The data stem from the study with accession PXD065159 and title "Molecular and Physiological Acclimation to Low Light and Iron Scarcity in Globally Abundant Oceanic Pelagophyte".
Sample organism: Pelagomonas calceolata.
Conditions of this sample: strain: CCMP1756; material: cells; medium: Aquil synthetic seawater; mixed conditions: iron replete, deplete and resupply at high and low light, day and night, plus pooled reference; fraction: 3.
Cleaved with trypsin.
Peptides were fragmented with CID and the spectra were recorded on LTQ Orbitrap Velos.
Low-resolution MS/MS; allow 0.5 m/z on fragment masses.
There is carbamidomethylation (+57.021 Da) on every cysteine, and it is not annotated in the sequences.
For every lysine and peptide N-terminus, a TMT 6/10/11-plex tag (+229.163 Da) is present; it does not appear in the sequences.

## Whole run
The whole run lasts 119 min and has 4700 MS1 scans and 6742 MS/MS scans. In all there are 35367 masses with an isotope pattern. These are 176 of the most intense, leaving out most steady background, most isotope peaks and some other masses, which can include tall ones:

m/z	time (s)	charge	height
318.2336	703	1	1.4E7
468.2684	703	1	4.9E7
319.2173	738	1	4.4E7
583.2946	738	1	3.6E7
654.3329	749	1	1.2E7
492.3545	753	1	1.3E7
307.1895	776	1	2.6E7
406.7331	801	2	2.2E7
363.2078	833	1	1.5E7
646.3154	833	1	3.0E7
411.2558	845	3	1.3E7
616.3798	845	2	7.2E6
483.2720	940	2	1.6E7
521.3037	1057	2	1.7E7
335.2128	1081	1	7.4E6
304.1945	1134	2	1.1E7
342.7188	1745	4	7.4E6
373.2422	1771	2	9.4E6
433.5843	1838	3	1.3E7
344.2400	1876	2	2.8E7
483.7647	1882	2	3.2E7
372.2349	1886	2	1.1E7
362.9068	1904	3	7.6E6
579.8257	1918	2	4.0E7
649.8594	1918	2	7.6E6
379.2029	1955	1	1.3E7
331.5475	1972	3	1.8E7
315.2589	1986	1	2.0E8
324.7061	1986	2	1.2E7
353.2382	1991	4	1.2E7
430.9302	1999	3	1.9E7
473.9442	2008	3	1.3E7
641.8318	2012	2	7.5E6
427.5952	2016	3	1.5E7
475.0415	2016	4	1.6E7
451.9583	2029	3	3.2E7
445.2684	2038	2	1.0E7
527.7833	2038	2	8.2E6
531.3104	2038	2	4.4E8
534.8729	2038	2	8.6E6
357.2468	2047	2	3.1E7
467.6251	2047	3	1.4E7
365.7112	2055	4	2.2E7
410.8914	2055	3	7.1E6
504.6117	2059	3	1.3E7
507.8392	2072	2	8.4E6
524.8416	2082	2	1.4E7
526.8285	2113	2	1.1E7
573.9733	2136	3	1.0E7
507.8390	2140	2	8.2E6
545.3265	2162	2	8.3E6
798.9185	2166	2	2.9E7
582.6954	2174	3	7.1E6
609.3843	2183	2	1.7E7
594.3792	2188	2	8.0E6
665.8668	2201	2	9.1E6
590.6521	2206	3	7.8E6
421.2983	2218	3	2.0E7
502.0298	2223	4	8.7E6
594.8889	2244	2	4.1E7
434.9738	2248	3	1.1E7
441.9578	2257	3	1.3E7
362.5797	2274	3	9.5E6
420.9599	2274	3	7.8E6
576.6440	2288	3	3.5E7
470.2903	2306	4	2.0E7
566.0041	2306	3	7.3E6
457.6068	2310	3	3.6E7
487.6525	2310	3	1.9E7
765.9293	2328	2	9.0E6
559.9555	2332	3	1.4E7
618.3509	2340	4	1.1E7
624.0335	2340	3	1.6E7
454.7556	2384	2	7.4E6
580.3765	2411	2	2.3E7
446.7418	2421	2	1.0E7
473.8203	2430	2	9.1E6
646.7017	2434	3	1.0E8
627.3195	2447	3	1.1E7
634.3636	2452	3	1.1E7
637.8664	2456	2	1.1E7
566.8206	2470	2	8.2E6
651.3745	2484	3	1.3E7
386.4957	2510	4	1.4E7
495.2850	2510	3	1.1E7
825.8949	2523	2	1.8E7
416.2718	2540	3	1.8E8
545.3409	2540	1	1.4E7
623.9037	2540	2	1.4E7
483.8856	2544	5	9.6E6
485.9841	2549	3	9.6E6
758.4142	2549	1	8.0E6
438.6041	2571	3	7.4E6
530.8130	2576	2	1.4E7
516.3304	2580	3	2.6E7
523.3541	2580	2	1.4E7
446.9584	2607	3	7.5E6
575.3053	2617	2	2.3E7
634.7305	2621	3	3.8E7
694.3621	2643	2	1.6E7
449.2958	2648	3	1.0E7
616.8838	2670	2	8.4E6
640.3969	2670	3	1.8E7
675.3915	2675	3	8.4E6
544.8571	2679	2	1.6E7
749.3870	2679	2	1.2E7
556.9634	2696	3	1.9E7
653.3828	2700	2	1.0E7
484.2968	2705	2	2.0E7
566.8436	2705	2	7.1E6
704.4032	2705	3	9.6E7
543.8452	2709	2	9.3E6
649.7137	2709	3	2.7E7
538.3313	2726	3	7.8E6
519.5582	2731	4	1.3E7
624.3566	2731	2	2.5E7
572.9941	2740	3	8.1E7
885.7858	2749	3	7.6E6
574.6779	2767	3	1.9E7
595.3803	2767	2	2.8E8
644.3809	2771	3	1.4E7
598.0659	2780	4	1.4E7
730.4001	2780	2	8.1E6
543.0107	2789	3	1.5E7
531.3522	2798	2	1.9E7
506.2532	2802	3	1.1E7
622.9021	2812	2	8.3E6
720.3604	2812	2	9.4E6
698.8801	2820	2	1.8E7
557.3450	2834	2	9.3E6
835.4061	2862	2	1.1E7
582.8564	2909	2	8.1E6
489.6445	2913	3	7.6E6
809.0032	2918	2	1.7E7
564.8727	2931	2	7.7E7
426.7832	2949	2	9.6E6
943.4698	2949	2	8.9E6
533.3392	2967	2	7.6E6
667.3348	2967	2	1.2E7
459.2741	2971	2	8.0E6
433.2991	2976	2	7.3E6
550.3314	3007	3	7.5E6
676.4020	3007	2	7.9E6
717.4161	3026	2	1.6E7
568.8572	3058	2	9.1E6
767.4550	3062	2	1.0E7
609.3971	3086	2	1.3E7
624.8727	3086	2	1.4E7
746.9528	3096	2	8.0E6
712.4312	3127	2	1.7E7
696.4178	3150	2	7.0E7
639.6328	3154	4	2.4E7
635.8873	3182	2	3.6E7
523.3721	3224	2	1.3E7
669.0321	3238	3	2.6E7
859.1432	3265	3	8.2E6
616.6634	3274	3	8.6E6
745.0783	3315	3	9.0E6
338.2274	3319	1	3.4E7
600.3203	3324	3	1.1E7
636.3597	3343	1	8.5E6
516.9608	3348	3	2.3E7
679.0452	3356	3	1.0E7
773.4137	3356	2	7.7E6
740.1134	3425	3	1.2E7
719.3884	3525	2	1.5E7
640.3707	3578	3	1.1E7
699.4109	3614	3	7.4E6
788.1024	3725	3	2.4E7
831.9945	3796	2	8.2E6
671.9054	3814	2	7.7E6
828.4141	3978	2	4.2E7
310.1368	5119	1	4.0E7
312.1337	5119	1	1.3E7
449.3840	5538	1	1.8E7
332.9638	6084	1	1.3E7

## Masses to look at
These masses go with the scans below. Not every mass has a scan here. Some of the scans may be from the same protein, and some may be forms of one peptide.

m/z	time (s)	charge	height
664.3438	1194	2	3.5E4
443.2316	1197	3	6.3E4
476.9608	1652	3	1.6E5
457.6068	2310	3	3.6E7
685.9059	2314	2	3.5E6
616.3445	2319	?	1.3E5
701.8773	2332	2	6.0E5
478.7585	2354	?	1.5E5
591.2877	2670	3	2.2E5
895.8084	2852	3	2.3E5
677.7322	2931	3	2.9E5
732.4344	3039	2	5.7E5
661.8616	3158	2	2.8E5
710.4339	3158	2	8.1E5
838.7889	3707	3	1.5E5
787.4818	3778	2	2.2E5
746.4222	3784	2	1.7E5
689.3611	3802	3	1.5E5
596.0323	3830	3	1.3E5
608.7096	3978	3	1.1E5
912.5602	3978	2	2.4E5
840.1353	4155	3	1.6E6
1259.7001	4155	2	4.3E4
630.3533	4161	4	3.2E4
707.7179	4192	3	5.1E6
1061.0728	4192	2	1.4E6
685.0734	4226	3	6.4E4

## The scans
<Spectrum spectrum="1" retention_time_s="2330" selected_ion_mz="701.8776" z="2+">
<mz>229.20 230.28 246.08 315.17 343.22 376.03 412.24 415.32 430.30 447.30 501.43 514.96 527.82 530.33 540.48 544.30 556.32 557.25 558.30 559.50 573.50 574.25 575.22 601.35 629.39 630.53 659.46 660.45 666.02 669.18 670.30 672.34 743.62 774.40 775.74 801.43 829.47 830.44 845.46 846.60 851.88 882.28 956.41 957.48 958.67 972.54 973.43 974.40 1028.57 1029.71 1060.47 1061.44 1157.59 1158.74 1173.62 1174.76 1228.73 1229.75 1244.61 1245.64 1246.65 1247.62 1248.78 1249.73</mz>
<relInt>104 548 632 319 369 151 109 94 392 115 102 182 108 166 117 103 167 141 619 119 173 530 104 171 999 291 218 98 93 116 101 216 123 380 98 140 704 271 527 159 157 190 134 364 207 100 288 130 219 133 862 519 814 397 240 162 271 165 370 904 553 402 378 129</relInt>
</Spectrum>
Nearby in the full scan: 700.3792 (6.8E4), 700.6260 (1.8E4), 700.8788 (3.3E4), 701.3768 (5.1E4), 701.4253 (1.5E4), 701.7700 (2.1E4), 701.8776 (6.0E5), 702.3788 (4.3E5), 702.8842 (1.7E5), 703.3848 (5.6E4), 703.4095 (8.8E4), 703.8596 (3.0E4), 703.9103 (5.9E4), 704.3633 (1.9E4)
Possible identities:
  LSQAAEQAEAR: near certain
Annotated peaks: 629.39 = b4; 1060.47 = y10; 1157.59 = b9; 829.47 = b6; 246.08 = y2; 558.30 = b3; 574.25 = y5; 845.46 = y8; 1061.44 = y10 isotope; 1158.74 = b9 isotope; 430.30 = b2; 774.40 = y7; 343.22 = b1; 957.48 = b7; 315.17 = a1; 630.53 = b4 isotope; 973.43 = y9; 830.44 = b6 isotope; 1228.73 = b10; 1028.57 = b8; 958.67 = b7 isotope; 601.35 = a4; 530.33 = a3; 1229.75 = b10 isotope; 846.60 = y8 isotope; 801.43 = a6; 956.41 = y9-17; 1029.71 = b8 isotope; 974.40 = y9 isotope; 559.50 = b3 isotope; 412.24 = b2-18; 575.22 = y5 isotope; 229.20 = y2-17

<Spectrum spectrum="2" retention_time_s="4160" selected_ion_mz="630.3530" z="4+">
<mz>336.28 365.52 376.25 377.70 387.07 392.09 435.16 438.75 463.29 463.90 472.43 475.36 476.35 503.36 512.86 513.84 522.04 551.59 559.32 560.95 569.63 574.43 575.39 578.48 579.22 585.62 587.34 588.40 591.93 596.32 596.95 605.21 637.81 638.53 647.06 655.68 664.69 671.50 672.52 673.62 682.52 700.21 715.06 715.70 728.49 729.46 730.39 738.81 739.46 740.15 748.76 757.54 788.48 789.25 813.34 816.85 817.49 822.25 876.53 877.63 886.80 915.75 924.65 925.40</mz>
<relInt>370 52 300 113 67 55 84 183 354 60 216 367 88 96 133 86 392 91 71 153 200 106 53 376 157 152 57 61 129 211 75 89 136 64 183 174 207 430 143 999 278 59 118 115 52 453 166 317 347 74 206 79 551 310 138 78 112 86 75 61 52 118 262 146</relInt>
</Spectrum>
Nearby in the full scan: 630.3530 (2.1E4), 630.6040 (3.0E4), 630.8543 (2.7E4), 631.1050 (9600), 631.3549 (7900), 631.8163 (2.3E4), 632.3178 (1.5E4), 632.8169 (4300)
Possible identities:
  GAGSGGLFEDATALVGNTPVVK: near certain
Annotated peaks: 673.62 = b13-18^2; 788.48 = b15^2; 729.46 = b7; 671.50 = y4; 522.04 = y8^2; 578.48 = y9^2; 336.28 = y4^2; 475.36 = y2; 738.81 = b14^2; 376.25 = y1; 682.52 = b13^2; 924.65 = b18^2; 472.43 = y7^2; 596.32 = b11^2; 664.69 = y11^2; 647.06 = b12^2; 730.39 = b7 isotope; 672.52 = y4 isotope; 574.43 = y3; 476.35 = y2 isotope; 822.25 = y14^2; 757.54 = y13^2; 816.85 = b16^2; 876.53 = b8; 559.32 = b5; 700.21 = y12^2; 587.34 = b11-18^2; 575.39 = y3 isotope

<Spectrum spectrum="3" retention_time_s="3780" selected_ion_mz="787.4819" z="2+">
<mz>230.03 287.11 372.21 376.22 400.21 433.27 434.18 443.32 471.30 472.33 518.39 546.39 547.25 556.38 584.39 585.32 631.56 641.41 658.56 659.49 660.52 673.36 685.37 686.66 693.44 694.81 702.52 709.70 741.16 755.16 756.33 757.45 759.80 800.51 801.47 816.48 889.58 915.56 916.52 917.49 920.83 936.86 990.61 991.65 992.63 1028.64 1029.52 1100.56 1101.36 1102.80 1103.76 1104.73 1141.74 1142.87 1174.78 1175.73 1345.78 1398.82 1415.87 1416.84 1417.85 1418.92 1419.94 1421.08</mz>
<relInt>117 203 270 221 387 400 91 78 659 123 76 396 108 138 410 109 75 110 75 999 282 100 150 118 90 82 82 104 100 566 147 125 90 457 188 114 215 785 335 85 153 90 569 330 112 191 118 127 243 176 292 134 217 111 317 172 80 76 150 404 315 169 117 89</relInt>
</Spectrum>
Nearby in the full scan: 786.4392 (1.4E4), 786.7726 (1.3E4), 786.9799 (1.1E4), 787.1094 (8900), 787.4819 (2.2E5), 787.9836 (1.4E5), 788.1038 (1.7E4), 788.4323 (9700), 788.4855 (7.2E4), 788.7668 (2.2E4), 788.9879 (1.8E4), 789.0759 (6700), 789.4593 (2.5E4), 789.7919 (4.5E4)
Possible identities:
  GIAITDDILGK: near certain
Annotated peaks: 659.49 = y4; 915.56 = b7; 471.30 = b3; 990.61 = y7; 800.51 = b6; 584.39 = b4; 433.27 = y2; 546.39 = y3; 400.21 = b2; 916.52 = b7 isotope; 991.65 = y7 isotope; 1174.78 = y9; 1103.76 = y8; 660.52 = y4 isotope; 372.21 = a2; 376.22 = y1; 1141.74 = b9; 889.58 = y6; 287.11 = b1; 1028.64 = b8; 801.47 = b6 isotope; 1175.73 = y9 isotope; 685.37 = b5; 556.38 = a4; 1104.73 = y8 isotope; 472.33 = b3 isotope; 1029.52 = b8 isotope; 1142.87 = b9 isotope; 641.41 = y4-18; 585.32 = b4 isotope; 547.25 = y3 isotope; 434.18 = y2 isotope; 443.32 = a3

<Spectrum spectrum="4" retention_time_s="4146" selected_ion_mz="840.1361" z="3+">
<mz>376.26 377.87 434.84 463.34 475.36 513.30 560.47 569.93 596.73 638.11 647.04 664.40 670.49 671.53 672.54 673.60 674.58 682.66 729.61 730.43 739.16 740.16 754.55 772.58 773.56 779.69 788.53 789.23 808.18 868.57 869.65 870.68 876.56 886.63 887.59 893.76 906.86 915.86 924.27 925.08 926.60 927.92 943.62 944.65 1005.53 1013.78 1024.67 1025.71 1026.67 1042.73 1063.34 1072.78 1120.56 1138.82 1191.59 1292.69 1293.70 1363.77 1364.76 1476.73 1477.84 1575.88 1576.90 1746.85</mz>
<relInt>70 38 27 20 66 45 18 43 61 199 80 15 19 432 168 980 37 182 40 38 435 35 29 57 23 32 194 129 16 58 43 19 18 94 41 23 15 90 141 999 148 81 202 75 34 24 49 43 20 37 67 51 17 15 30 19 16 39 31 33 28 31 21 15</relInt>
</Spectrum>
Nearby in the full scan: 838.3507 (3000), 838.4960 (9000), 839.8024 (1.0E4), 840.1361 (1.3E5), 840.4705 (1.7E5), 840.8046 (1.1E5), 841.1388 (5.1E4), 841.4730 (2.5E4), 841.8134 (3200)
Same neutral mass as scan 2, at another charge and at about the same time. The peaks in common include scan 2's b12^2, b13^2, b14^2, b15^2, b18^2, y1, y2 and y4.
Possible identities:
  GAGSGGLFEDATALVGNTPVVK: near certain
Annotated peaks: 673.60 = b13-18^2; 739.16 = b14^2; 671.53 = y4; 943.62 = y7; 638.11 = b12-18^2; 788.53 = b15^2; 682.66 = b13^2; 672.54 = y4 isotope; 926.60 = y7-17; 924.27 = b18^2; 886.63 = y6; 647.04 = b12^2; 944.65 = y7 isotope; 376.26 = y1; 1063.34 = b21-18^2; 475.36 = y2; 868.57 = y6-18; 772.58 = y5; 1024.67 = y8-18; 887.59 = y6 isotope; 729.61 = b7; 1363.77 = b13; 1042.73 = y8; 1005.53 = b9; 1476.73 = b14; 779.69 = b15-18^2; 1364.76 = b13 isotope; 1575.88 = b15; 1191.59 = b11; 754.55 = y5-18; 1477.84 = b14 isotope; 1013.78 = b20-18^2; 773.56 = y5 isotope; 1576.90 = b15 isotope; 1292.69 = b12; 876.56 = b8; 1120.56 = b10; 1293.70 = b12 isotope; 1746.85 = b17

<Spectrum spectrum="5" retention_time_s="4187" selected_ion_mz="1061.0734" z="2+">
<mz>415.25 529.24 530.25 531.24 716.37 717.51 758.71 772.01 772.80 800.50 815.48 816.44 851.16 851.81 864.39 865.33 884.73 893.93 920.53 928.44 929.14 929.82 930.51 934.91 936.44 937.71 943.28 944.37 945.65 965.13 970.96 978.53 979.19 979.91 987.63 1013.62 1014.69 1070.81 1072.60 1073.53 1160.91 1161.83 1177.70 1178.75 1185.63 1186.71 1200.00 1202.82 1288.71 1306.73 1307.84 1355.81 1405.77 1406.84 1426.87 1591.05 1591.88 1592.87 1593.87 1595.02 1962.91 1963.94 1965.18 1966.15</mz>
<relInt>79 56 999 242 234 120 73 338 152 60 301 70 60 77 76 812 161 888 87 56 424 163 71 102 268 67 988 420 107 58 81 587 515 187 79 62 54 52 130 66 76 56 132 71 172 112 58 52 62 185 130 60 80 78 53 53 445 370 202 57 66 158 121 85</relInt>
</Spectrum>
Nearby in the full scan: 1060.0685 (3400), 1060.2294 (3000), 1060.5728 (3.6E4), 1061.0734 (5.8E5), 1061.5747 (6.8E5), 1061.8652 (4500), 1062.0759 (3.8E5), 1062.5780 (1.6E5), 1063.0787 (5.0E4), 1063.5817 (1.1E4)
Possible identities:
  ANDWVEQLKGEGVAF: near certain
Annotated peaks: 530.25 = b3; 943.28 = b13^2; 893.93 = b12^2; 865.33 = b11^2; 978.53 = b14^2; 1591.88 = y12; 1592.87 = y12 isotope; 772.01 = b9^2; 815.48 = b5; 936.44 = y7; 531.24 = b3 isotope; 716.37 = b4; 1306.73 = y10; 1185.63 = b8; 1177.70 = y9; 1072.60 = b7; 1307.84 = y10 isotope; 717.51 = b4 isotope; 1186.71 = b8 isotope; 1405.77 = y11; 415.25 = b2; 1406.84 = y11 isotope; 1178.75 = y9 isotope; 816.44 = b5 isotope; 1073.53 = b7 isotope; 1288.71 = y10-18; 800.50 = b10^2

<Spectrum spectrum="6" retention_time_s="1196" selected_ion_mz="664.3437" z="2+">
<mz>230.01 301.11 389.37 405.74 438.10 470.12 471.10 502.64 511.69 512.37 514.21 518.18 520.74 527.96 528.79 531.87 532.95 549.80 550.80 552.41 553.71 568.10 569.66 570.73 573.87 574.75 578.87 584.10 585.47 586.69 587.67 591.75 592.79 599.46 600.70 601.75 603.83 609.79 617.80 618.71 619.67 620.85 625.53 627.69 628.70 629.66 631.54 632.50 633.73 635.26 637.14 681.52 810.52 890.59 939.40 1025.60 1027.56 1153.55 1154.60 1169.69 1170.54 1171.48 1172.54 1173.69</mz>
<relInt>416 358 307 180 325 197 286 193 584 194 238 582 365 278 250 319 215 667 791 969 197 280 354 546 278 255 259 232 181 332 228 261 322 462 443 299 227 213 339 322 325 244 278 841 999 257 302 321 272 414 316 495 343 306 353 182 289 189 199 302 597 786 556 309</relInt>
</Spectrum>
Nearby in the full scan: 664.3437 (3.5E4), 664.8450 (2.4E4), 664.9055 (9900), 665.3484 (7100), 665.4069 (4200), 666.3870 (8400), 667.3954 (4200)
Possible identities:
  AHNEEETLR: near certain
Annotated peaks: 552.41 = b3; 518.18 = y4; 301.11 = b1; 939.40 = b6; 810.52 = b5; 438.10 = b2; 389.37 = y3; 890.59 = y7; 1027.56 = y8; 514.21 = y8^2; 1153.55 = b8; 405.74 = b5^2

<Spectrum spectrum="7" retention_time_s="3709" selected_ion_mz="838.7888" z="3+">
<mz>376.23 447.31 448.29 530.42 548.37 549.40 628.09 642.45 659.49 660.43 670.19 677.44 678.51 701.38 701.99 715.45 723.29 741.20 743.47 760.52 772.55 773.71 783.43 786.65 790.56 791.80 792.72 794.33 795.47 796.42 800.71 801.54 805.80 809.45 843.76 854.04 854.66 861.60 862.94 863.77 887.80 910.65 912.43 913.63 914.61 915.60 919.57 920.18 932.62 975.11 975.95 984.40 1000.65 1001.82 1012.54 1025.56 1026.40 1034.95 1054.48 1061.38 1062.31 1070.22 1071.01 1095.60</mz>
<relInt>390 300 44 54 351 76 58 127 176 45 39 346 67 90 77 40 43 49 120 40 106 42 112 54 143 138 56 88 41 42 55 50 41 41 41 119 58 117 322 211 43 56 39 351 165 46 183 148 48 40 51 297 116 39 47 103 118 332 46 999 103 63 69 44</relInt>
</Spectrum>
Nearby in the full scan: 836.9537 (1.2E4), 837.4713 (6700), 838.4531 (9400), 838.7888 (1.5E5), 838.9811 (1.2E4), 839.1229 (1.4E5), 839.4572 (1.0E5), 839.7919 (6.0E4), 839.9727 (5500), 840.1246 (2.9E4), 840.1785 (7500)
Possible identities:
  EGLLTGISGGGTM[Oxidation]YAALETAK: near certain
Annotated peaks: 1061.38 = b20-18^2; 376.23 = y1; 548.37 = y3; 913.63 = b7; 677.44 = y4; 1034.95 = b19^2; 862.94 = b16^2; 447.31 = y2; 984.40 = b18^2 or y18-18^2; 919.57 = b17^2; 659.49 = y4-18; 790.56 = y5; 642.45 = b4; 743.47 = b5; 854.04 = b16-18^2; 861.60 = y6; 1000.65 = b8; 772.55 = y5-18 or a6; 1025.56 = b19-18^2; 549.40 = y3 isotope; 678.51 = y4 isotope; 530.42 = y3-18; 932.62 = y7; 448.29 = y2 isotope; 1095.60 = y8; 1001.82 = b8 isotope

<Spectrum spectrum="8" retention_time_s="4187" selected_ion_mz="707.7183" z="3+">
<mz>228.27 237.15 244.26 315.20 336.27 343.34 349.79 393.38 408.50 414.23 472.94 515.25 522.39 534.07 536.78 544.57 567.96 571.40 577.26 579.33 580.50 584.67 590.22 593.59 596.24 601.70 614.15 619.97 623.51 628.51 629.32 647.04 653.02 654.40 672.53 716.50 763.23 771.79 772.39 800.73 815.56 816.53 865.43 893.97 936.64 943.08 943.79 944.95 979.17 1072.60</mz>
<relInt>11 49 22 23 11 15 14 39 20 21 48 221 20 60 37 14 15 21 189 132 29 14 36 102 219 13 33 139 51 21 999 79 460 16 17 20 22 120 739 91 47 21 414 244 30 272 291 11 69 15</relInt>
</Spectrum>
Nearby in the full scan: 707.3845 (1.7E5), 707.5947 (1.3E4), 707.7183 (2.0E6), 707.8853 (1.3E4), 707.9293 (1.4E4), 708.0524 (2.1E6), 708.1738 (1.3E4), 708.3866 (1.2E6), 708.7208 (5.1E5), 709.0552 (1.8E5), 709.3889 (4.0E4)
Same neutral mass as scan 5, at another charge and at about the same time. Shared peaks include that scan's b5, b7, b9^2, b10^2, b11^2, b12^2, b13^2 and y7.
Possible identities:
  ANDWVEQLKGEGVAF: near certain
Annotated peaks: 772.39 = b9^2; 865.43 = b11^2; 943.08 = b13^2; 893.97 = b12^2; 579.33 = y6; 593.59 = b8^2; 800.73 = b10^2; 237.15 = y2; 815.56 = b5; 393.38 = y4; 536.78 = b7^2; 936.64 = y7; 580.50 = y6 isotope; 763.23 = b9-18^2; 816.53 = b5 isotope; 522.39 = y5; 1072.60 = b7

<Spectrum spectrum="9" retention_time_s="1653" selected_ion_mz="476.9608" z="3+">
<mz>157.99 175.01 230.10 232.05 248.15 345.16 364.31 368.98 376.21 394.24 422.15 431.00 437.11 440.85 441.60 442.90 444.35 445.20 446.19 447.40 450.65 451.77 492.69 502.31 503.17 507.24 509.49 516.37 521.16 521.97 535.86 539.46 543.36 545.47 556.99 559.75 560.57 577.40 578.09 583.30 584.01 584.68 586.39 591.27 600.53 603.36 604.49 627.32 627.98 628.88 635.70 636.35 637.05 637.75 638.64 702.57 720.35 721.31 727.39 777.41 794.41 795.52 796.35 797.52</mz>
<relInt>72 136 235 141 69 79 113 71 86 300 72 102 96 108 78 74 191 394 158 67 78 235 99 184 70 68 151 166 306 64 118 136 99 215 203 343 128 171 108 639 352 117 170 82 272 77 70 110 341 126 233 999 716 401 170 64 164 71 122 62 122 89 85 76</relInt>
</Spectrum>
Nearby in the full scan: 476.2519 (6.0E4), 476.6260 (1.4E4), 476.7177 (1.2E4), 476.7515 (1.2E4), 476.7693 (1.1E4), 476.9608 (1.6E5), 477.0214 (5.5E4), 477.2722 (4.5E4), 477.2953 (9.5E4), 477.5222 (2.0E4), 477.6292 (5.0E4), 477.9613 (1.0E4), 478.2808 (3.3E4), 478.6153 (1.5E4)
Possible identities:
  SAGPQGVAKR: very likely
Annotated peaks: 445.20 = b3; 627.98 = b9^2; 521.16 = y8^2; 556.99 = y9^2; 444.35 = y6^2; 586.39 = y3-17; 446.19 = b3 isotope; 175.01 = y1; 727.39 = b6; 364.31 = b6^2; 492.69 = y7^2; 603.36 = y3; 702.57 = y4

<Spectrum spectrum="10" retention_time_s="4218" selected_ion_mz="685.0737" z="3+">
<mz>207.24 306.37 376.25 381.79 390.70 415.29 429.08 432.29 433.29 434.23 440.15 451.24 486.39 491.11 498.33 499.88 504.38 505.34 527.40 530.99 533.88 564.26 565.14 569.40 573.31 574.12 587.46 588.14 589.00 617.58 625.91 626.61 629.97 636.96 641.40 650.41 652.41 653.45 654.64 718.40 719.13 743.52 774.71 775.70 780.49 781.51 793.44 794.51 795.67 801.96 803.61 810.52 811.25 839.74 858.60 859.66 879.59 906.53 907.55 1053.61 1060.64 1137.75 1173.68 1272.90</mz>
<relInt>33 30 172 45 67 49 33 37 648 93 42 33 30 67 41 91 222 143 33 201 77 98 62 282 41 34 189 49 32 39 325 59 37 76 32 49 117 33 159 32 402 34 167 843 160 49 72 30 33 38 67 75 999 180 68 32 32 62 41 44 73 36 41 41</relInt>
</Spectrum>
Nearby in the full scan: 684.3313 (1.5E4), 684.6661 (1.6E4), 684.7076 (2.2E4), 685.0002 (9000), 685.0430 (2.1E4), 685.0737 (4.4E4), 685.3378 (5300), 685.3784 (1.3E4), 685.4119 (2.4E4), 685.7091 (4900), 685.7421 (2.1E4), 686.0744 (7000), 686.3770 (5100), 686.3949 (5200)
Possible identities:
  VGPALGAEAAALGELAGK: very likely
Annotated peaks: 811.25 = b16^2; 775.70 = b15^2; 433.29 = y2; 719.13 = b14^2; 625.91 = b12^2; 569.40 = b11^2; 504.38 = y3; 839.74 = b17^2; 376.25 = y1; 654.64 = b13^2; 434.23 = y2 isotope; 533.88 = b10^2; 803.61 = y6; 906.53 = b8-18; 415.29 = y2-18; 498.33 = b9^2; 907.55 = b8-18 isotope; 629.97 = y11^2; 1137.75 = b11; 795.67 = b7; 486.39 = y3-18

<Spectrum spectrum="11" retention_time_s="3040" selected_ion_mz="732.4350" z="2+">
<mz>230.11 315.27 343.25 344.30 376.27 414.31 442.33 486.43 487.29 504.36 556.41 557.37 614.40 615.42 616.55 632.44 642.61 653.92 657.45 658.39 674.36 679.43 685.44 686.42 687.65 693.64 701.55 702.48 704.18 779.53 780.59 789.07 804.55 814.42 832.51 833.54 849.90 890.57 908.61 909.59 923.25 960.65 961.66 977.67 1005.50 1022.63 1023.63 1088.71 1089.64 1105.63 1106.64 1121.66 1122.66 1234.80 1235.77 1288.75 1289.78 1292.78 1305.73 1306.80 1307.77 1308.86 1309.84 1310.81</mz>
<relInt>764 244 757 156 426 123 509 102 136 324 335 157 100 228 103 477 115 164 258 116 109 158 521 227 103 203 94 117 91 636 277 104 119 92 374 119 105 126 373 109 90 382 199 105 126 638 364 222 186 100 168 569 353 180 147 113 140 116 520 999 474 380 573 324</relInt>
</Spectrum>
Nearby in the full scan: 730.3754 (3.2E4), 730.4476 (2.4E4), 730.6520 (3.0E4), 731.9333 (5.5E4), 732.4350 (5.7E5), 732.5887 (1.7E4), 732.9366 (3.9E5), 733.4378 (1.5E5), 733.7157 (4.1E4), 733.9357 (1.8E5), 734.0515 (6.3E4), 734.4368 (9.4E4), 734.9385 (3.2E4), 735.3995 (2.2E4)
Possible identities:
  LVNEFQQK: near certain
Annotated peaks: 343.25 = b1; 1022.63 = y6; 779.53 = y4; 1121.66 = y7; 685.44 = b4; 442.33 = b2; 632.44 = y3; 376.27 = y1; 960.65 = b6; 832.51 = b5; 908.61 = y5; 1023.63 = y6 isotope; 1122.66 = y7 isotope; 556.41 = b3; 504.36 = y2; 780.59 = y4 isotope; 657.45 = a4; 315.27 = a1; 615.42 = y3-17; 686.42 = b4 isotope; 1088.71 = b7; 961.66 = b6 isotope; 1089.64 = b7 isotope; 557.37 = b3 isotope; 487.29 = y2-17; 890.57 = y5-18; 414.31 = a2; 804.55 = a5; 833.54 = b5 isotope; 909.59 = y5 isotope; 616.55 = y3-17 isotope; 486.43 = y2-18; 614.40 = y3-18; 814.42 = b5-18

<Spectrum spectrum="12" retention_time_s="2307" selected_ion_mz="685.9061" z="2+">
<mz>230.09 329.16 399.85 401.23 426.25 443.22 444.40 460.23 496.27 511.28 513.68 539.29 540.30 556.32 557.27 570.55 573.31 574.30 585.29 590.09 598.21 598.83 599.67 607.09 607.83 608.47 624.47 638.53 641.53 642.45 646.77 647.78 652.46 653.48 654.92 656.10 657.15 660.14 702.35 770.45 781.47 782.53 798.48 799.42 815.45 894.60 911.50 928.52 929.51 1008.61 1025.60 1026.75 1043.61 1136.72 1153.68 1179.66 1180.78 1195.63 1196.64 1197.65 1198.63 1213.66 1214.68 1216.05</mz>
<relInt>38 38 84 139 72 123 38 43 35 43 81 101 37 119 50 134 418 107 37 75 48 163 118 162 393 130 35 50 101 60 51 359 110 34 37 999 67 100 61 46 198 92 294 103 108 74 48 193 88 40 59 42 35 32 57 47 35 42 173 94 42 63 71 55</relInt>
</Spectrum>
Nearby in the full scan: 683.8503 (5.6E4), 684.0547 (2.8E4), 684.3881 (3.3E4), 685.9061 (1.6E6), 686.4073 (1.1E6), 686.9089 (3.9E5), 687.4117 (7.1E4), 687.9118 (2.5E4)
Possible identities:
  GRLIEINNGR: near certain
Annotated peaks: 573.31 = y5; 798.48 = b5; 781.47 = b5-17; 928.52 = y8; 1196.64 = b9; 598.83 = b9^2; 570.55 = b8^2; 443.22 = b2 or y4-17; 556.32 = b3; 652.46 = b4-17; 815.45 = y7; 574.30 = y5 isotope; 799.42 = b5 isotope; 539.29 = b3-17; 641.53 = a4; 1197.65 = b9 isotope; 782.53 = b5-17 isotope; 929.51 = y8 isotope; 894.60 = b6-17; 426.25 = b2-17; 702.35 = y6; 1025.60 = b7; 557.27 = b3 isotope; 1179.66 = b9-17; 770.45 = a5; 460.23 = y4; 1026.75 = b7 isotope; 1008.61 = b7-17; 329.16 = y3-17; 540.30 = b3-17 isotope; 1180.78 = b9-17 isotope; 653.48 = b4-17 isotope

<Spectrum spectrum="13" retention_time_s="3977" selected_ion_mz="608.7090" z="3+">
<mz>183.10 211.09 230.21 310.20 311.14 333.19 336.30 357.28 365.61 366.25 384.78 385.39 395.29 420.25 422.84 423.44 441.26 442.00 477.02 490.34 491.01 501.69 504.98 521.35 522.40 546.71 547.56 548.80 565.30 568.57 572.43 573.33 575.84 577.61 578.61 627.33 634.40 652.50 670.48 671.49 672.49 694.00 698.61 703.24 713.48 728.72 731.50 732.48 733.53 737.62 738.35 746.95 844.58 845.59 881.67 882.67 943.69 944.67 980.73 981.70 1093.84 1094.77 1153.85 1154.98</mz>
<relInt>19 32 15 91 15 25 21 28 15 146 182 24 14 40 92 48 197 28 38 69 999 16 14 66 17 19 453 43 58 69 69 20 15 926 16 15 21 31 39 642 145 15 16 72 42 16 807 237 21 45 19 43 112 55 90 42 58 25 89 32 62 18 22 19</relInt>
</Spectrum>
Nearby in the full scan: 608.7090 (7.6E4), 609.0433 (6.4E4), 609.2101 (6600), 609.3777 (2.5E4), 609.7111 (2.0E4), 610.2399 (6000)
Possible identities:
  ASLAVPIVLPITSGTR: near certain
Annotated peaks: 491.01 = b8^2; 577.61 = y11^2; 731.50 = y7; 671.49 = b5; 547.56 = b9^2; 732.48 = y7 isotope; 441.26 = b7^2; 384.78 = b6^2; 366.25 = y7^2; 672.49 = b5 isotope; 844.58 = y8; 422.84 = y8^2; 881.67 = b7; 980.73 = b8; 703.24 = b12^2; 568.57 = y11-18^2; 572.43 = b4; 521.35 = y5; 1093.84 = b9; 943.69 = y9; 845.59 = y8 isotope; 737.62 = b13-18^2; 882.67 = b7 isotope; 713.48 = y7-18; 420.25 = y4; 981.70 = b8 isotope; 652.50 = b11^2; 944.67 = y9 isotope; 333.19 = y3; 1153.85 = y11; 634.40 = y6; 573.33 = b4 isotope; 1154.98 = y11 isotope; 1094.77 = b9 isotope; 522.40 = y5 isotope

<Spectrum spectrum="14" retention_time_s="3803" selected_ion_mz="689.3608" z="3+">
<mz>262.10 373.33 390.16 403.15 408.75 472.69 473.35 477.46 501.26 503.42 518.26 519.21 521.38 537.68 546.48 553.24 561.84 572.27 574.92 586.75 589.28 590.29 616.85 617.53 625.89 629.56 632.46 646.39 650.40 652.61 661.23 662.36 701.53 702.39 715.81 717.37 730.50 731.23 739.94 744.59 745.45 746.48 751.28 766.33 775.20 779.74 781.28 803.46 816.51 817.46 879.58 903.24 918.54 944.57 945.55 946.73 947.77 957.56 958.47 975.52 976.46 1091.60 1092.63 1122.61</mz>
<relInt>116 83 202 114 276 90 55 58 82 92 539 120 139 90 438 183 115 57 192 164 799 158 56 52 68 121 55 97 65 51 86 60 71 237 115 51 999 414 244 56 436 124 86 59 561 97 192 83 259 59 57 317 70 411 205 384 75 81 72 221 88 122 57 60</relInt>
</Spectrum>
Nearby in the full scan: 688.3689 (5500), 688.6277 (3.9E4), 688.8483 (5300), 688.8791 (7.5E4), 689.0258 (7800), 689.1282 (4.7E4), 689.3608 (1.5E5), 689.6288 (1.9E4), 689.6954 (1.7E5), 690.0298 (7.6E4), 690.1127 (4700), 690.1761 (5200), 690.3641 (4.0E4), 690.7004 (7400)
Possible identities:
  LSDTVAQFGDTLAQQSR: near certain
Annotated peaks: 730.50 = b12-18^2; 589.28 = y5; 775.20 = b13^2; 518.26 = y4; 546.48 = b8^2; 745.45 = b5; 944.57 = b7; 946.73 = b16^2; 903.24 = b15^2; 408.75 = b6^2; 816.51 = b6; 702.39 = y6; 975.52 = y9; 945.55 = b7 isotope; 390.16 = y3; 574.92 = b9^2; 590.29 = y5 isotope; 746.48 = b5 isotope; 1091.60 = b8; 519.21 = y4 isotope; 262.10 = y2; 561.84 = y10^2; 646.39 = b4; 976.46 = y9 isotope; 661.23 = y12^2; 803.46 = y7; 501.26 = y4-17; 918.54 = y8; 625.89 = y11^2; 1122.61 = y10; 817.46 = b6 isotope; 572.27 = y5-17; 1092.63 = b8 isotope; 616.85 = y11-18^2; 632.46 = b10^2

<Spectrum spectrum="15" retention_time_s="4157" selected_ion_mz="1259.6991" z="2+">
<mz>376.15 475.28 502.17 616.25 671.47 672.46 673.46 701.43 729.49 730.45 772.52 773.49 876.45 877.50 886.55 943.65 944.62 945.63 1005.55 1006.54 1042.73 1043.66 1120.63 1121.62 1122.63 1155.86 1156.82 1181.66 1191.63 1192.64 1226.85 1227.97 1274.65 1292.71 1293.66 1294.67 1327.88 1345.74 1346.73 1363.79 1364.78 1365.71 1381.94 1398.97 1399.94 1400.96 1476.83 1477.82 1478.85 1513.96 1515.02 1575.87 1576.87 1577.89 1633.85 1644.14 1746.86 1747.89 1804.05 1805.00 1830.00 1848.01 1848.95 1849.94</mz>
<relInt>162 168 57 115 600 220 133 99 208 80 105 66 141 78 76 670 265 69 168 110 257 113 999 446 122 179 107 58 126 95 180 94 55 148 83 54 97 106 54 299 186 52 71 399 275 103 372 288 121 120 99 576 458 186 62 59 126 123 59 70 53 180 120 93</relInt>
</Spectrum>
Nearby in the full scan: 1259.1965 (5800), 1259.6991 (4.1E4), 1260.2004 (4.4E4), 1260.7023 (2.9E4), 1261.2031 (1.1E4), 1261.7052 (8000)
The same neutral mass as scan 2, in a different charge state and at about the same time. The peaks in common include that scan's b7, b8, y2 and y4.
Possible identities:
  GAGSGGLFEDATALVGNTPVVK: near certain
Annotated peaks: 1120.63 = b10; 943.65 = y7; 671.47 = y4; 1575.87 = b15; 1576.87 = b15 isotope; 1121.62 = b10 isotope; 1398.97 = y12; 1476.83 = b14; 1363.79 = b13; 1477.82 = b14 isotope; 1399.94 = y12 isotope; 944.62 = y7 isotope; 1042.73 = y8; 672.46 = y4 isotope; 729.49 = b7; 1364.78 = b13 isotope; 1226.85 = y10; 1848.01 = b18; 1155.86 = y9; 475.28 = y2; 1005.55 = b9; 1292.71 = b12; 876.45 = b8; 1191.63 = b11; 1746.86 = b17; 1747.89 = b17 isotope; 1513.96 = y13; 1848.95 = b18 isotope; 616.25 = b6; 1043.66 = y8 isotope; 1006.54 = b9 isotope; 1156.82 = y9 isotope; 1345.74 = b13-18; 772.52 = y5; 1515.02 = y13 isotope; 701.43 = a7; 1327.88 = y11; 1192.64 = b11 isotope; 1227.97 = y10 isotope; 1293.66 = b12 isotope; 730.45 = b7 isotope; 877.50 = b8 isotope; 886.55 = y6; 1381.94 = y12-17; 773.49 = y5 isotope; 502.17 = b4; 1274.65 = b12-18; 1830.00 = b18-18

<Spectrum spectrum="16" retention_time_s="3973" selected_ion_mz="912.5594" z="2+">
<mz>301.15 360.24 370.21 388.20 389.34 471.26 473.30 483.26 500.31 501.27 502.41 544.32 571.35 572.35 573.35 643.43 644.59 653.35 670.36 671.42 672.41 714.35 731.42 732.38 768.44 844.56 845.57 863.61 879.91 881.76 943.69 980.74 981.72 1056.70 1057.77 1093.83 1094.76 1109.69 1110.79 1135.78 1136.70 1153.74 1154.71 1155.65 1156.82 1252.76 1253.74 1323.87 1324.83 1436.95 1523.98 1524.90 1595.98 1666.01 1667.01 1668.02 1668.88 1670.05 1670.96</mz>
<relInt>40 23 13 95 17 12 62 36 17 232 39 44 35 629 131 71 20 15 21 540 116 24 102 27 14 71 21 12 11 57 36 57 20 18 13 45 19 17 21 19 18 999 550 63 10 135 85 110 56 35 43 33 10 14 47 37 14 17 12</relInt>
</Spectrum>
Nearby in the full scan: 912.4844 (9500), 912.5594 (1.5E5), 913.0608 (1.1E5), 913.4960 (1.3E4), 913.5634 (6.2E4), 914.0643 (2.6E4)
Same neutral mass as scan 13, in a different charge state and at about the same time. The peaks in common include scan 13's b5, b7, b8, b9, y7, y8, y9 and y11.
Possible identities:
  ASLAVPIVLPITSGTR: near certain
Annotated peaks: 1153.74 = y11; 572.35 = b4; 1154.71 = y11 isotope; 671.42 = b5; 501.27 = b3; 1252.76 = y12; 573.35 = b4 isotope; 672.41 = b5 isotope; 1323.87 = y13; 731.42 = y7; 388.20 = b2; 1253.74 = y12 isotope; 844.56 = y8; 643.43 = a5; 473.30 = a3; 980.74 = b8; 881.76 = b7; 1324.83 = y13 isotope; 1093.83 = b9; 544.32 = a4; 1523.98 = y15; 301.15 = b1; 502.41 = b3 isotope; 483.26 = b3-18; 943.69 = y9; 1436.95 = y14; 1524.90 = y15 isotope; 732.38 = y7 isotope; 714.35 = y7-17; 360.24 = a2; 845.57 = y8 isotope; 981.72 = b8 isotope; 1094.76 = b9 isotope; 389.34 = b2 isotope; 370.21 = b2-18; 863.61 = b7-18

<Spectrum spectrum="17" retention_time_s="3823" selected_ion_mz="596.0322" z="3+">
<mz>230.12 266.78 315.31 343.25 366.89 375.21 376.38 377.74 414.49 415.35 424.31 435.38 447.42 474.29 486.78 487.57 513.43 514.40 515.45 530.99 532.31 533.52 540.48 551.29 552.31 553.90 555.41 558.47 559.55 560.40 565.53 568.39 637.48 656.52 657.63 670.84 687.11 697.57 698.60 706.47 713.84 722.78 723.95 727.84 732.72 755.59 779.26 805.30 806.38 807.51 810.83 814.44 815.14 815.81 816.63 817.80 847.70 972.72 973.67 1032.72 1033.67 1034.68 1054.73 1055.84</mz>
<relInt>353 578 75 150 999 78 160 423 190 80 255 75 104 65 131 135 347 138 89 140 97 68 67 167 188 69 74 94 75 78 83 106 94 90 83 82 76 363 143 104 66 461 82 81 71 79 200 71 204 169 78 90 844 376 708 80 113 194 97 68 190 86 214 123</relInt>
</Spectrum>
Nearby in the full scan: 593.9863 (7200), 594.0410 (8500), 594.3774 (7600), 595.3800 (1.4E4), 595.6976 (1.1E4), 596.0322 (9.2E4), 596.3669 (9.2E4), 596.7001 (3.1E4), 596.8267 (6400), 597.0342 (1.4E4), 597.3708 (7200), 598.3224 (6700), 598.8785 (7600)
Possible identities:
  LAVAIIEDAEKR: near certain
Annotated peaks: 366.89 = y4^2; 266.78 = y2^2; 722.78 = y11^2; 697.57 = b5; 513.43 = b3; 424.31 = y5^2; 1054.73 = b8; 414.49 = b2; 343.25 = b1; 698.60 = b5 isotope; 1055.84 = b8 isotope; 847.70 = y5; 532.31 = y2; 637.48 = y9^2; 810.83 = b6; 687.11 = y10^2; 315.31 = a1

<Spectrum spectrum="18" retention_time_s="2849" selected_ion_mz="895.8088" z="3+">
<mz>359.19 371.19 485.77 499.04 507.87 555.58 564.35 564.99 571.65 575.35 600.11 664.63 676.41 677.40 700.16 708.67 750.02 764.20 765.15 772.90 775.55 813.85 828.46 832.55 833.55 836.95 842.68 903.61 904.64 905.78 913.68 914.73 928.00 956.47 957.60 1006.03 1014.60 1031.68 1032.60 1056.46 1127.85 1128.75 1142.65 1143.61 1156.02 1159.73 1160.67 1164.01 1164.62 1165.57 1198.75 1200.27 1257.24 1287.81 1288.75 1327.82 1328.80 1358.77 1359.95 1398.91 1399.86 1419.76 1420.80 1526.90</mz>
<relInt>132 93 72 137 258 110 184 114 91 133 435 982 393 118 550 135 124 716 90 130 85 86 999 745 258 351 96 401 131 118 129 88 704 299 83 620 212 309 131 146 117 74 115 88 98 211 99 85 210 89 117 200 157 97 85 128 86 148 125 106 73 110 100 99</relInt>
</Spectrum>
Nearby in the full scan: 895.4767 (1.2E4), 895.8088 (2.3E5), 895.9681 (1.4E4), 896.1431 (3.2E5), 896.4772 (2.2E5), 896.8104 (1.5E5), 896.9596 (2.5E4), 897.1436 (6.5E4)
Possible identities:
  RAEQQATLAEAQQQAGVTTDALR: near certain
Annotated peaks: 664.63 = b10^2; 832.55 = y8; 764.20 = b12^2; 1006.03 = b17^2; 700.16 = b11^2; 600.11 = b9^2; 903.61 = y9; 676.41 = y6; 1031.68 = y10; 833.55 = y8 isotope; 507.87 = b7^2; 1014.60 = b7; 1159.73 = y11; 564.35 = b8^2; 1358.77 = y13; 1056.46 = b18^2; 575.35 = y5; 359.19 = y3; 1032.60 = y10 isotope; 904.64 = y9 isotope; 913.68 = b6 or y18-18^2; 1327.82 = b10; 1359.95 = y13 isotope; 677.40 = y6 isotope; 1127.85 = b8; 1198.75 = b9; 1398.91 = b11; 1160.67 = y11 isotope; 1526.90 = b12; 1287.81 = y12; 842.68 = b5; 1328.80 = b10 isotope; 775.55 = y7; 1288.75 = y12 isotope; 1128.75 = b8 isotope; 1399.86 = b11 isotope

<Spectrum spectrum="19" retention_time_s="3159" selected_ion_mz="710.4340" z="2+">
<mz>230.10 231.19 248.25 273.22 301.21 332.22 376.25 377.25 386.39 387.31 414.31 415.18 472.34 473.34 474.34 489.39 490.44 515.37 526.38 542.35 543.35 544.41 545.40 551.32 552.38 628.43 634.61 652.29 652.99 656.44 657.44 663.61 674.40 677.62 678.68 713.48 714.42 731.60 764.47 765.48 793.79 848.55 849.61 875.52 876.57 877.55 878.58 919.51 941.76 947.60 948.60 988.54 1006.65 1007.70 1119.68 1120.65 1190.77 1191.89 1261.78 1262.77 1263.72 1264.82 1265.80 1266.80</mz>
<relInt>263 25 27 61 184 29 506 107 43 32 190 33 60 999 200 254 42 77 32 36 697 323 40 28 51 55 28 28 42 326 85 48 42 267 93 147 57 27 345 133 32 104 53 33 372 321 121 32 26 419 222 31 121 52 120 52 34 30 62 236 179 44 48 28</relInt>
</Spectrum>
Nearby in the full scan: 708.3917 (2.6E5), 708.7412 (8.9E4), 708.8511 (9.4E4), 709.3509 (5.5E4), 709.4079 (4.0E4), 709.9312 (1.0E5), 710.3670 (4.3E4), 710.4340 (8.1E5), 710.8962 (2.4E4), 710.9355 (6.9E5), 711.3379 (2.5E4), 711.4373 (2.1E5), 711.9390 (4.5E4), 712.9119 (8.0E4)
Possible identities:
  ALELGYAPK: near certain
Annotated peaks: 473.34 = y2; 543.35 = b3; 376.25 = y1; 947.60 = b7; 876.57 = b6; 764.47 = y5; 656.44 = b4; 544.41 = y3; 877.55 = y6; 948.60 = b7 isotope; 474.34 = y2 isotope; 414.31 = b2; 301.21 = b1; 713.48 = b5; 765.48 = y5 isotope; 878.58 = y6 isotope; 1006.65 = y7; 1119.68 = y8; 377.25 = y1 isotope; 848.55 = a6; 657.44 = b4 isotope; 515.37 = a3; 273.22 = a1; 714.42 = b5 isotope; 628.43 = a4; 1007.70 = y7 isotope; 1120.65 = y8 isotope; 386.39 = a2; 545.40 = y3 isotope; 415.18 = b2 isotope; 526.38 = y3-18; 988.54 = y7-18

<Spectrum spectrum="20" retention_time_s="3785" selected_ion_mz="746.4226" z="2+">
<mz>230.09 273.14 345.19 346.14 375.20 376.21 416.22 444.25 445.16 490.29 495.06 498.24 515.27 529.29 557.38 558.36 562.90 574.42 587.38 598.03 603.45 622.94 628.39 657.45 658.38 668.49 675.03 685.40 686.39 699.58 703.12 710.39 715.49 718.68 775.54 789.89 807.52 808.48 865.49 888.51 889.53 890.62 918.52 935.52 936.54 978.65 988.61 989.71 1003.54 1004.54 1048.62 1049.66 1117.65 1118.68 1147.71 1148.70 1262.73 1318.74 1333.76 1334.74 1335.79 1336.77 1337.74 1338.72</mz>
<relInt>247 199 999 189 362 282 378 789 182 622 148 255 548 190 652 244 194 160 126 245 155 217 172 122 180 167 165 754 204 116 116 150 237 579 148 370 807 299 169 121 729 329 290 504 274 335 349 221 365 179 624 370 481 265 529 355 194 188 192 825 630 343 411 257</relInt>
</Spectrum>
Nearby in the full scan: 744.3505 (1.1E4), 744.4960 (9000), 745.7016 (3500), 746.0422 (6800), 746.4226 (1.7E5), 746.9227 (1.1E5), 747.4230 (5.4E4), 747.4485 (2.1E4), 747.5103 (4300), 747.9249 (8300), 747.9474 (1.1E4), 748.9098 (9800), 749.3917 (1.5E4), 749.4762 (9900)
Possible identities:
  DVLQGFVETVR: near certain
Annotated peaks: 345.19 = b1; 807.52 = y7; 444.25 = b2; 685.40 = b4; 889.53 = b6; 557.38 = b3; 1048.62 = y9; 1147.71 = y10; 935.52 = y8; 1117.65 = b8; 416.22 = a2; 1049.66 = y9 isotope; 375.20 = y3; 1148.70 = y10 isotope; 988.61 = b7; 890.62 = b6 isotope; 808.48 = y7 isotope; 918.52 = y8-17; 936.54 = y8 isotope; 1118.68 = b8 isotope; 558.36 = b3 isotope; 989.71 = b7 isotope; 686.39 = b4 isotope; 529.29 = a3; 445.16 = b2 isotope; 668.49 = b4-17; 574.42 = y10^2; 603.45 = y5; 657.45 = a4

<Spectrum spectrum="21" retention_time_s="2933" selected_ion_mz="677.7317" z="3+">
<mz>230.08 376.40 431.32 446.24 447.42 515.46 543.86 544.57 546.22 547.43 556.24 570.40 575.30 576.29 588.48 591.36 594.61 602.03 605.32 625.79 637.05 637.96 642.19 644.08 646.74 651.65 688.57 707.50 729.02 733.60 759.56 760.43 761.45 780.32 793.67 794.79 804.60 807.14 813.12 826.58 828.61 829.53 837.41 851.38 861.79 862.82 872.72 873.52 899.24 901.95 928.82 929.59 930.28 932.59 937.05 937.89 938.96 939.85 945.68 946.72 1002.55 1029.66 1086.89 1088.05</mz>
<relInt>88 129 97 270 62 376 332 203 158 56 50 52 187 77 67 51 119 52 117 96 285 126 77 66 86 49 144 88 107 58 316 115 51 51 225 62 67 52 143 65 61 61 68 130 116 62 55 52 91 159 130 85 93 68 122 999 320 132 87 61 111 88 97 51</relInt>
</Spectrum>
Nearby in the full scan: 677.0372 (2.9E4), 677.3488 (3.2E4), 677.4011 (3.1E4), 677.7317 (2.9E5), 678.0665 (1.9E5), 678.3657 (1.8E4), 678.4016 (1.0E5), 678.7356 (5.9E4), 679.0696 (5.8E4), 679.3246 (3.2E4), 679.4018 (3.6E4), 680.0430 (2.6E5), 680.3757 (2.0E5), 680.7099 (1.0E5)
Possible identities:
  TDELAWGPAGAKK: near certain
Annotated peaks: 515.46 = y6^2; 543.86 = y7^2; 759.56 = b5; 637.05 = y8^2; 446.24 = b2; 793.67 = y11^2; 575.30 = b3; 688.57 = b4; 851.38 = y12^2; 376.40 = y1; 861.79 = y4; 760.43 = b5 isotope; 1002.55 = b7; 729.02 = y10^2; 1086.89 = y7; 431.32 = y4^2; 1029.66 = y6; 945.68 = b6; 576.29 = b3 isotope; 932.59 = y5; 804.60 = y3; 862.82 = y4 isotope; 447.42 = b2 isotope; 828.61 = b12^2; 946.72 = b6 isotope; 733.60 = y2; 1088.05 = y7 isotope

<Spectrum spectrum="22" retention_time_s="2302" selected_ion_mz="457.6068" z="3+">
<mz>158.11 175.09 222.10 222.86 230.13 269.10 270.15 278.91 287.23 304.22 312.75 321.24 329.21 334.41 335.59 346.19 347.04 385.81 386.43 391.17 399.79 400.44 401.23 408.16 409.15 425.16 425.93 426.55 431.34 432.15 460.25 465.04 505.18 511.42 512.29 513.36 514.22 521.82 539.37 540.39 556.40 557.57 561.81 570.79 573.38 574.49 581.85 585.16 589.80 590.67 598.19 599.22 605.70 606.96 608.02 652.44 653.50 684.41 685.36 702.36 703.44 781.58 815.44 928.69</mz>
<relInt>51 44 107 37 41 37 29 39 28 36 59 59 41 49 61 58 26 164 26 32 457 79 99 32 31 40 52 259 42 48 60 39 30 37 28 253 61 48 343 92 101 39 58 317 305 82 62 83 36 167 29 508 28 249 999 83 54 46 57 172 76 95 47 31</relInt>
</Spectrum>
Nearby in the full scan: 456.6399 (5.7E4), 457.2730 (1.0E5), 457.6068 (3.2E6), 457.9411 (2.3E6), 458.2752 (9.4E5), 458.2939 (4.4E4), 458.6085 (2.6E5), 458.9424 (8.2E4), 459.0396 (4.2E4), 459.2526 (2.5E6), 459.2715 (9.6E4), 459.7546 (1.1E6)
Same neutral mass as scan 12, in a different charge state and at about the same time. Shared peaks include that scan's b3, b8^2, b9^2, y4, y5, y6, y7 and y8.
Possible identities:
  GRLIEINNGR: near certain
Annotated peaks: 599.22 = b9^2; 399.79 = b5^2; 539.37 = b3-17; 570.79 = b8^2; 573.38 = y5; 513.36 = b7^2; 702.36 = y6; 222.10 = b2^2; 556.40 = b3; 781.58 = b5-17; 540.39 = b3-17 isotope; 652.44 = b4-17; 574.49 = y5 isotope; 703.44 = y6 isotope; 460.25 = y4; 346.19 = y3; 158.11 = y1-17; 815.44 = y7; 175.09 = y1; 329.21 = y3-17; 557.57 = b3 isotope; 928.69 = y8

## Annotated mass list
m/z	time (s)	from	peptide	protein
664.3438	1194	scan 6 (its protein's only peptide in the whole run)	AHNEEETLR	DUF3456 domain-containing protein (A0A7S4A5X6) (rests on one peptide)
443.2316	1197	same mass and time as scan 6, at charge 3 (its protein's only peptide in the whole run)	AHNEEETLR	DUF3456 domain-containing protein (A0A7S4A5X6) (rests on one peptide)
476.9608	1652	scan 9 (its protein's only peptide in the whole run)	SAGPQGVAKR	PROP1-like PPR domain-containing protein (A0A7S4A7G7) (rests on one peptide)
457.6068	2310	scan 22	GRLIEINNGR	Uncharacterized protein (A0A8J2SAA3)
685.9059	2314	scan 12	GRLIEINNGR	Uncharacterized protein (A0A8J2SAA3)
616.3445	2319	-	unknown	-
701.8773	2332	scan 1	LSQAAEQAEAR	J domain-containing protein (A0A8J2WW62)
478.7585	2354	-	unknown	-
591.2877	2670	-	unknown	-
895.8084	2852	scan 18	RAEQQATLAEAQQQAGVTTDALR	J domain-containing protein (A0A8J2WW62)
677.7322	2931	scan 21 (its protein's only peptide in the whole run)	TDELAWGPAGAKK	Uncharacterized protein (A0A8J2SRD3) (rests on one peptide)
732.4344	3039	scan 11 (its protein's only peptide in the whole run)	LVNEFQQK	Thioredoxin domain-containing protein (A0A7S3ZZ06) (rests on one peptide)
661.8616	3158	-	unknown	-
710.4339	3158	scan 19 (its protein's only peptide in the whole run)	ALELGYAPK	acetyl-CoA C-acyltransferase (A0A7S3ZZ14) (rests on one peptide)
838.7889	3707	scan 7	EGLLTGISGGGTM[Oxidation]YAALETAK	Tryptophan synthase beta chain-like PALP domain-containing protein (A0A8J2WTY2)
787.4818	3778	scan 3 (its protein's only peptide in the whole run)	GIAITDDILGK	ATPase F1/V1/A1 complex alpha/beta subunit nucleotide-binding domain-containing protein (A0A8J2WYC1) (rests on one peptide)
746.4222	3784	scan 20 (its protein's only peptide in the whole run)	DVLQGFVETVR	NAD(P)-binding domain-containing protein (A0A7S4A1M2) (rests on one peptide)
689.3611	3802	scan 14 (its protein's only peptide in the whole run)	LSDTVAQFGDTLAQQSR	ABC1 atypical kinase-like domain-containing protein (A0A8J2SW06) (rests on one peptide)
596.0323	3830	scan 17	LAVAIIEDAEKR	Tryptophan synthase beta chain-like PALP domain-containing protein (A0A8J2WTY2)
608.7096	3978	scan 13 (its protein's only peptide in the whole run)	ASLAVPIVLPITSGTR	Inorganic diphosphatase (A0A8J2S9I4) (rests on one peptide)
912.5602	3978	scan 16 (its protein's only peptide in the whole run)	ASLAVPIVLPITSGTR	Inorganic diphosphatase (A0A8J2S9I4) (rests on one peptide)
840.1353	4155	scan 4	GAGSGGLFEDATALVGNTPVVK	Tryptophan synthase beta chain-like PALP domain-containing protein (A0A8J2WTY2)
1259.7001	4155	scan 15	GAGSGGLFEDATALVGNTPVVK	Tryptophan synthase beta chain-like PALP domain-containing protein (A0A8J2WTY2)
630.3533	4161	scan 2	GAGSGGLFEDATALVGNTPVVK	Tryptophan synthase beta chain-like PALP domain-containing protein (A0A8J2WTY2)
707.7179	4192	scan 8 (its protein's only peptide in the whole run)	ANDWVEQLKGEGVAF	Flavodoxin-like domain-containing protein (A0A8J2WVX7) (rests on one peptide)
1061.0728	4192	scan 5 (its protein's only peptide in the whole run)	ANDWVEQLKGEGVAF	Flavodoxin-like domain-containing protein (A0A8J2WVX7) (rests on one peptide)
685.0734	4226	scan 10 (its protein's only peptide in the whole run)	VGPALGAEAAALGELAGK	Uncharacterized protein (A0A8J2WF28) (rests on one peptide)

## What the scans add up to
- Scans 1 and 18: 2 peptides of J domain-containing protein (PECAL_1P01420, A0A8J2WW62). These scans cover residues 67-77 and 226-248 of its 442 residues.
- Scans 2, 4, 7, 15 and 17: 3 peptides of Tryptophan synthase beta chain-like PALP domain-containing protein (PECAL_2P12200, A0A8J2WTY2). These scans cover residues 69-90, 119-130 and 353-373 of its 431 residues.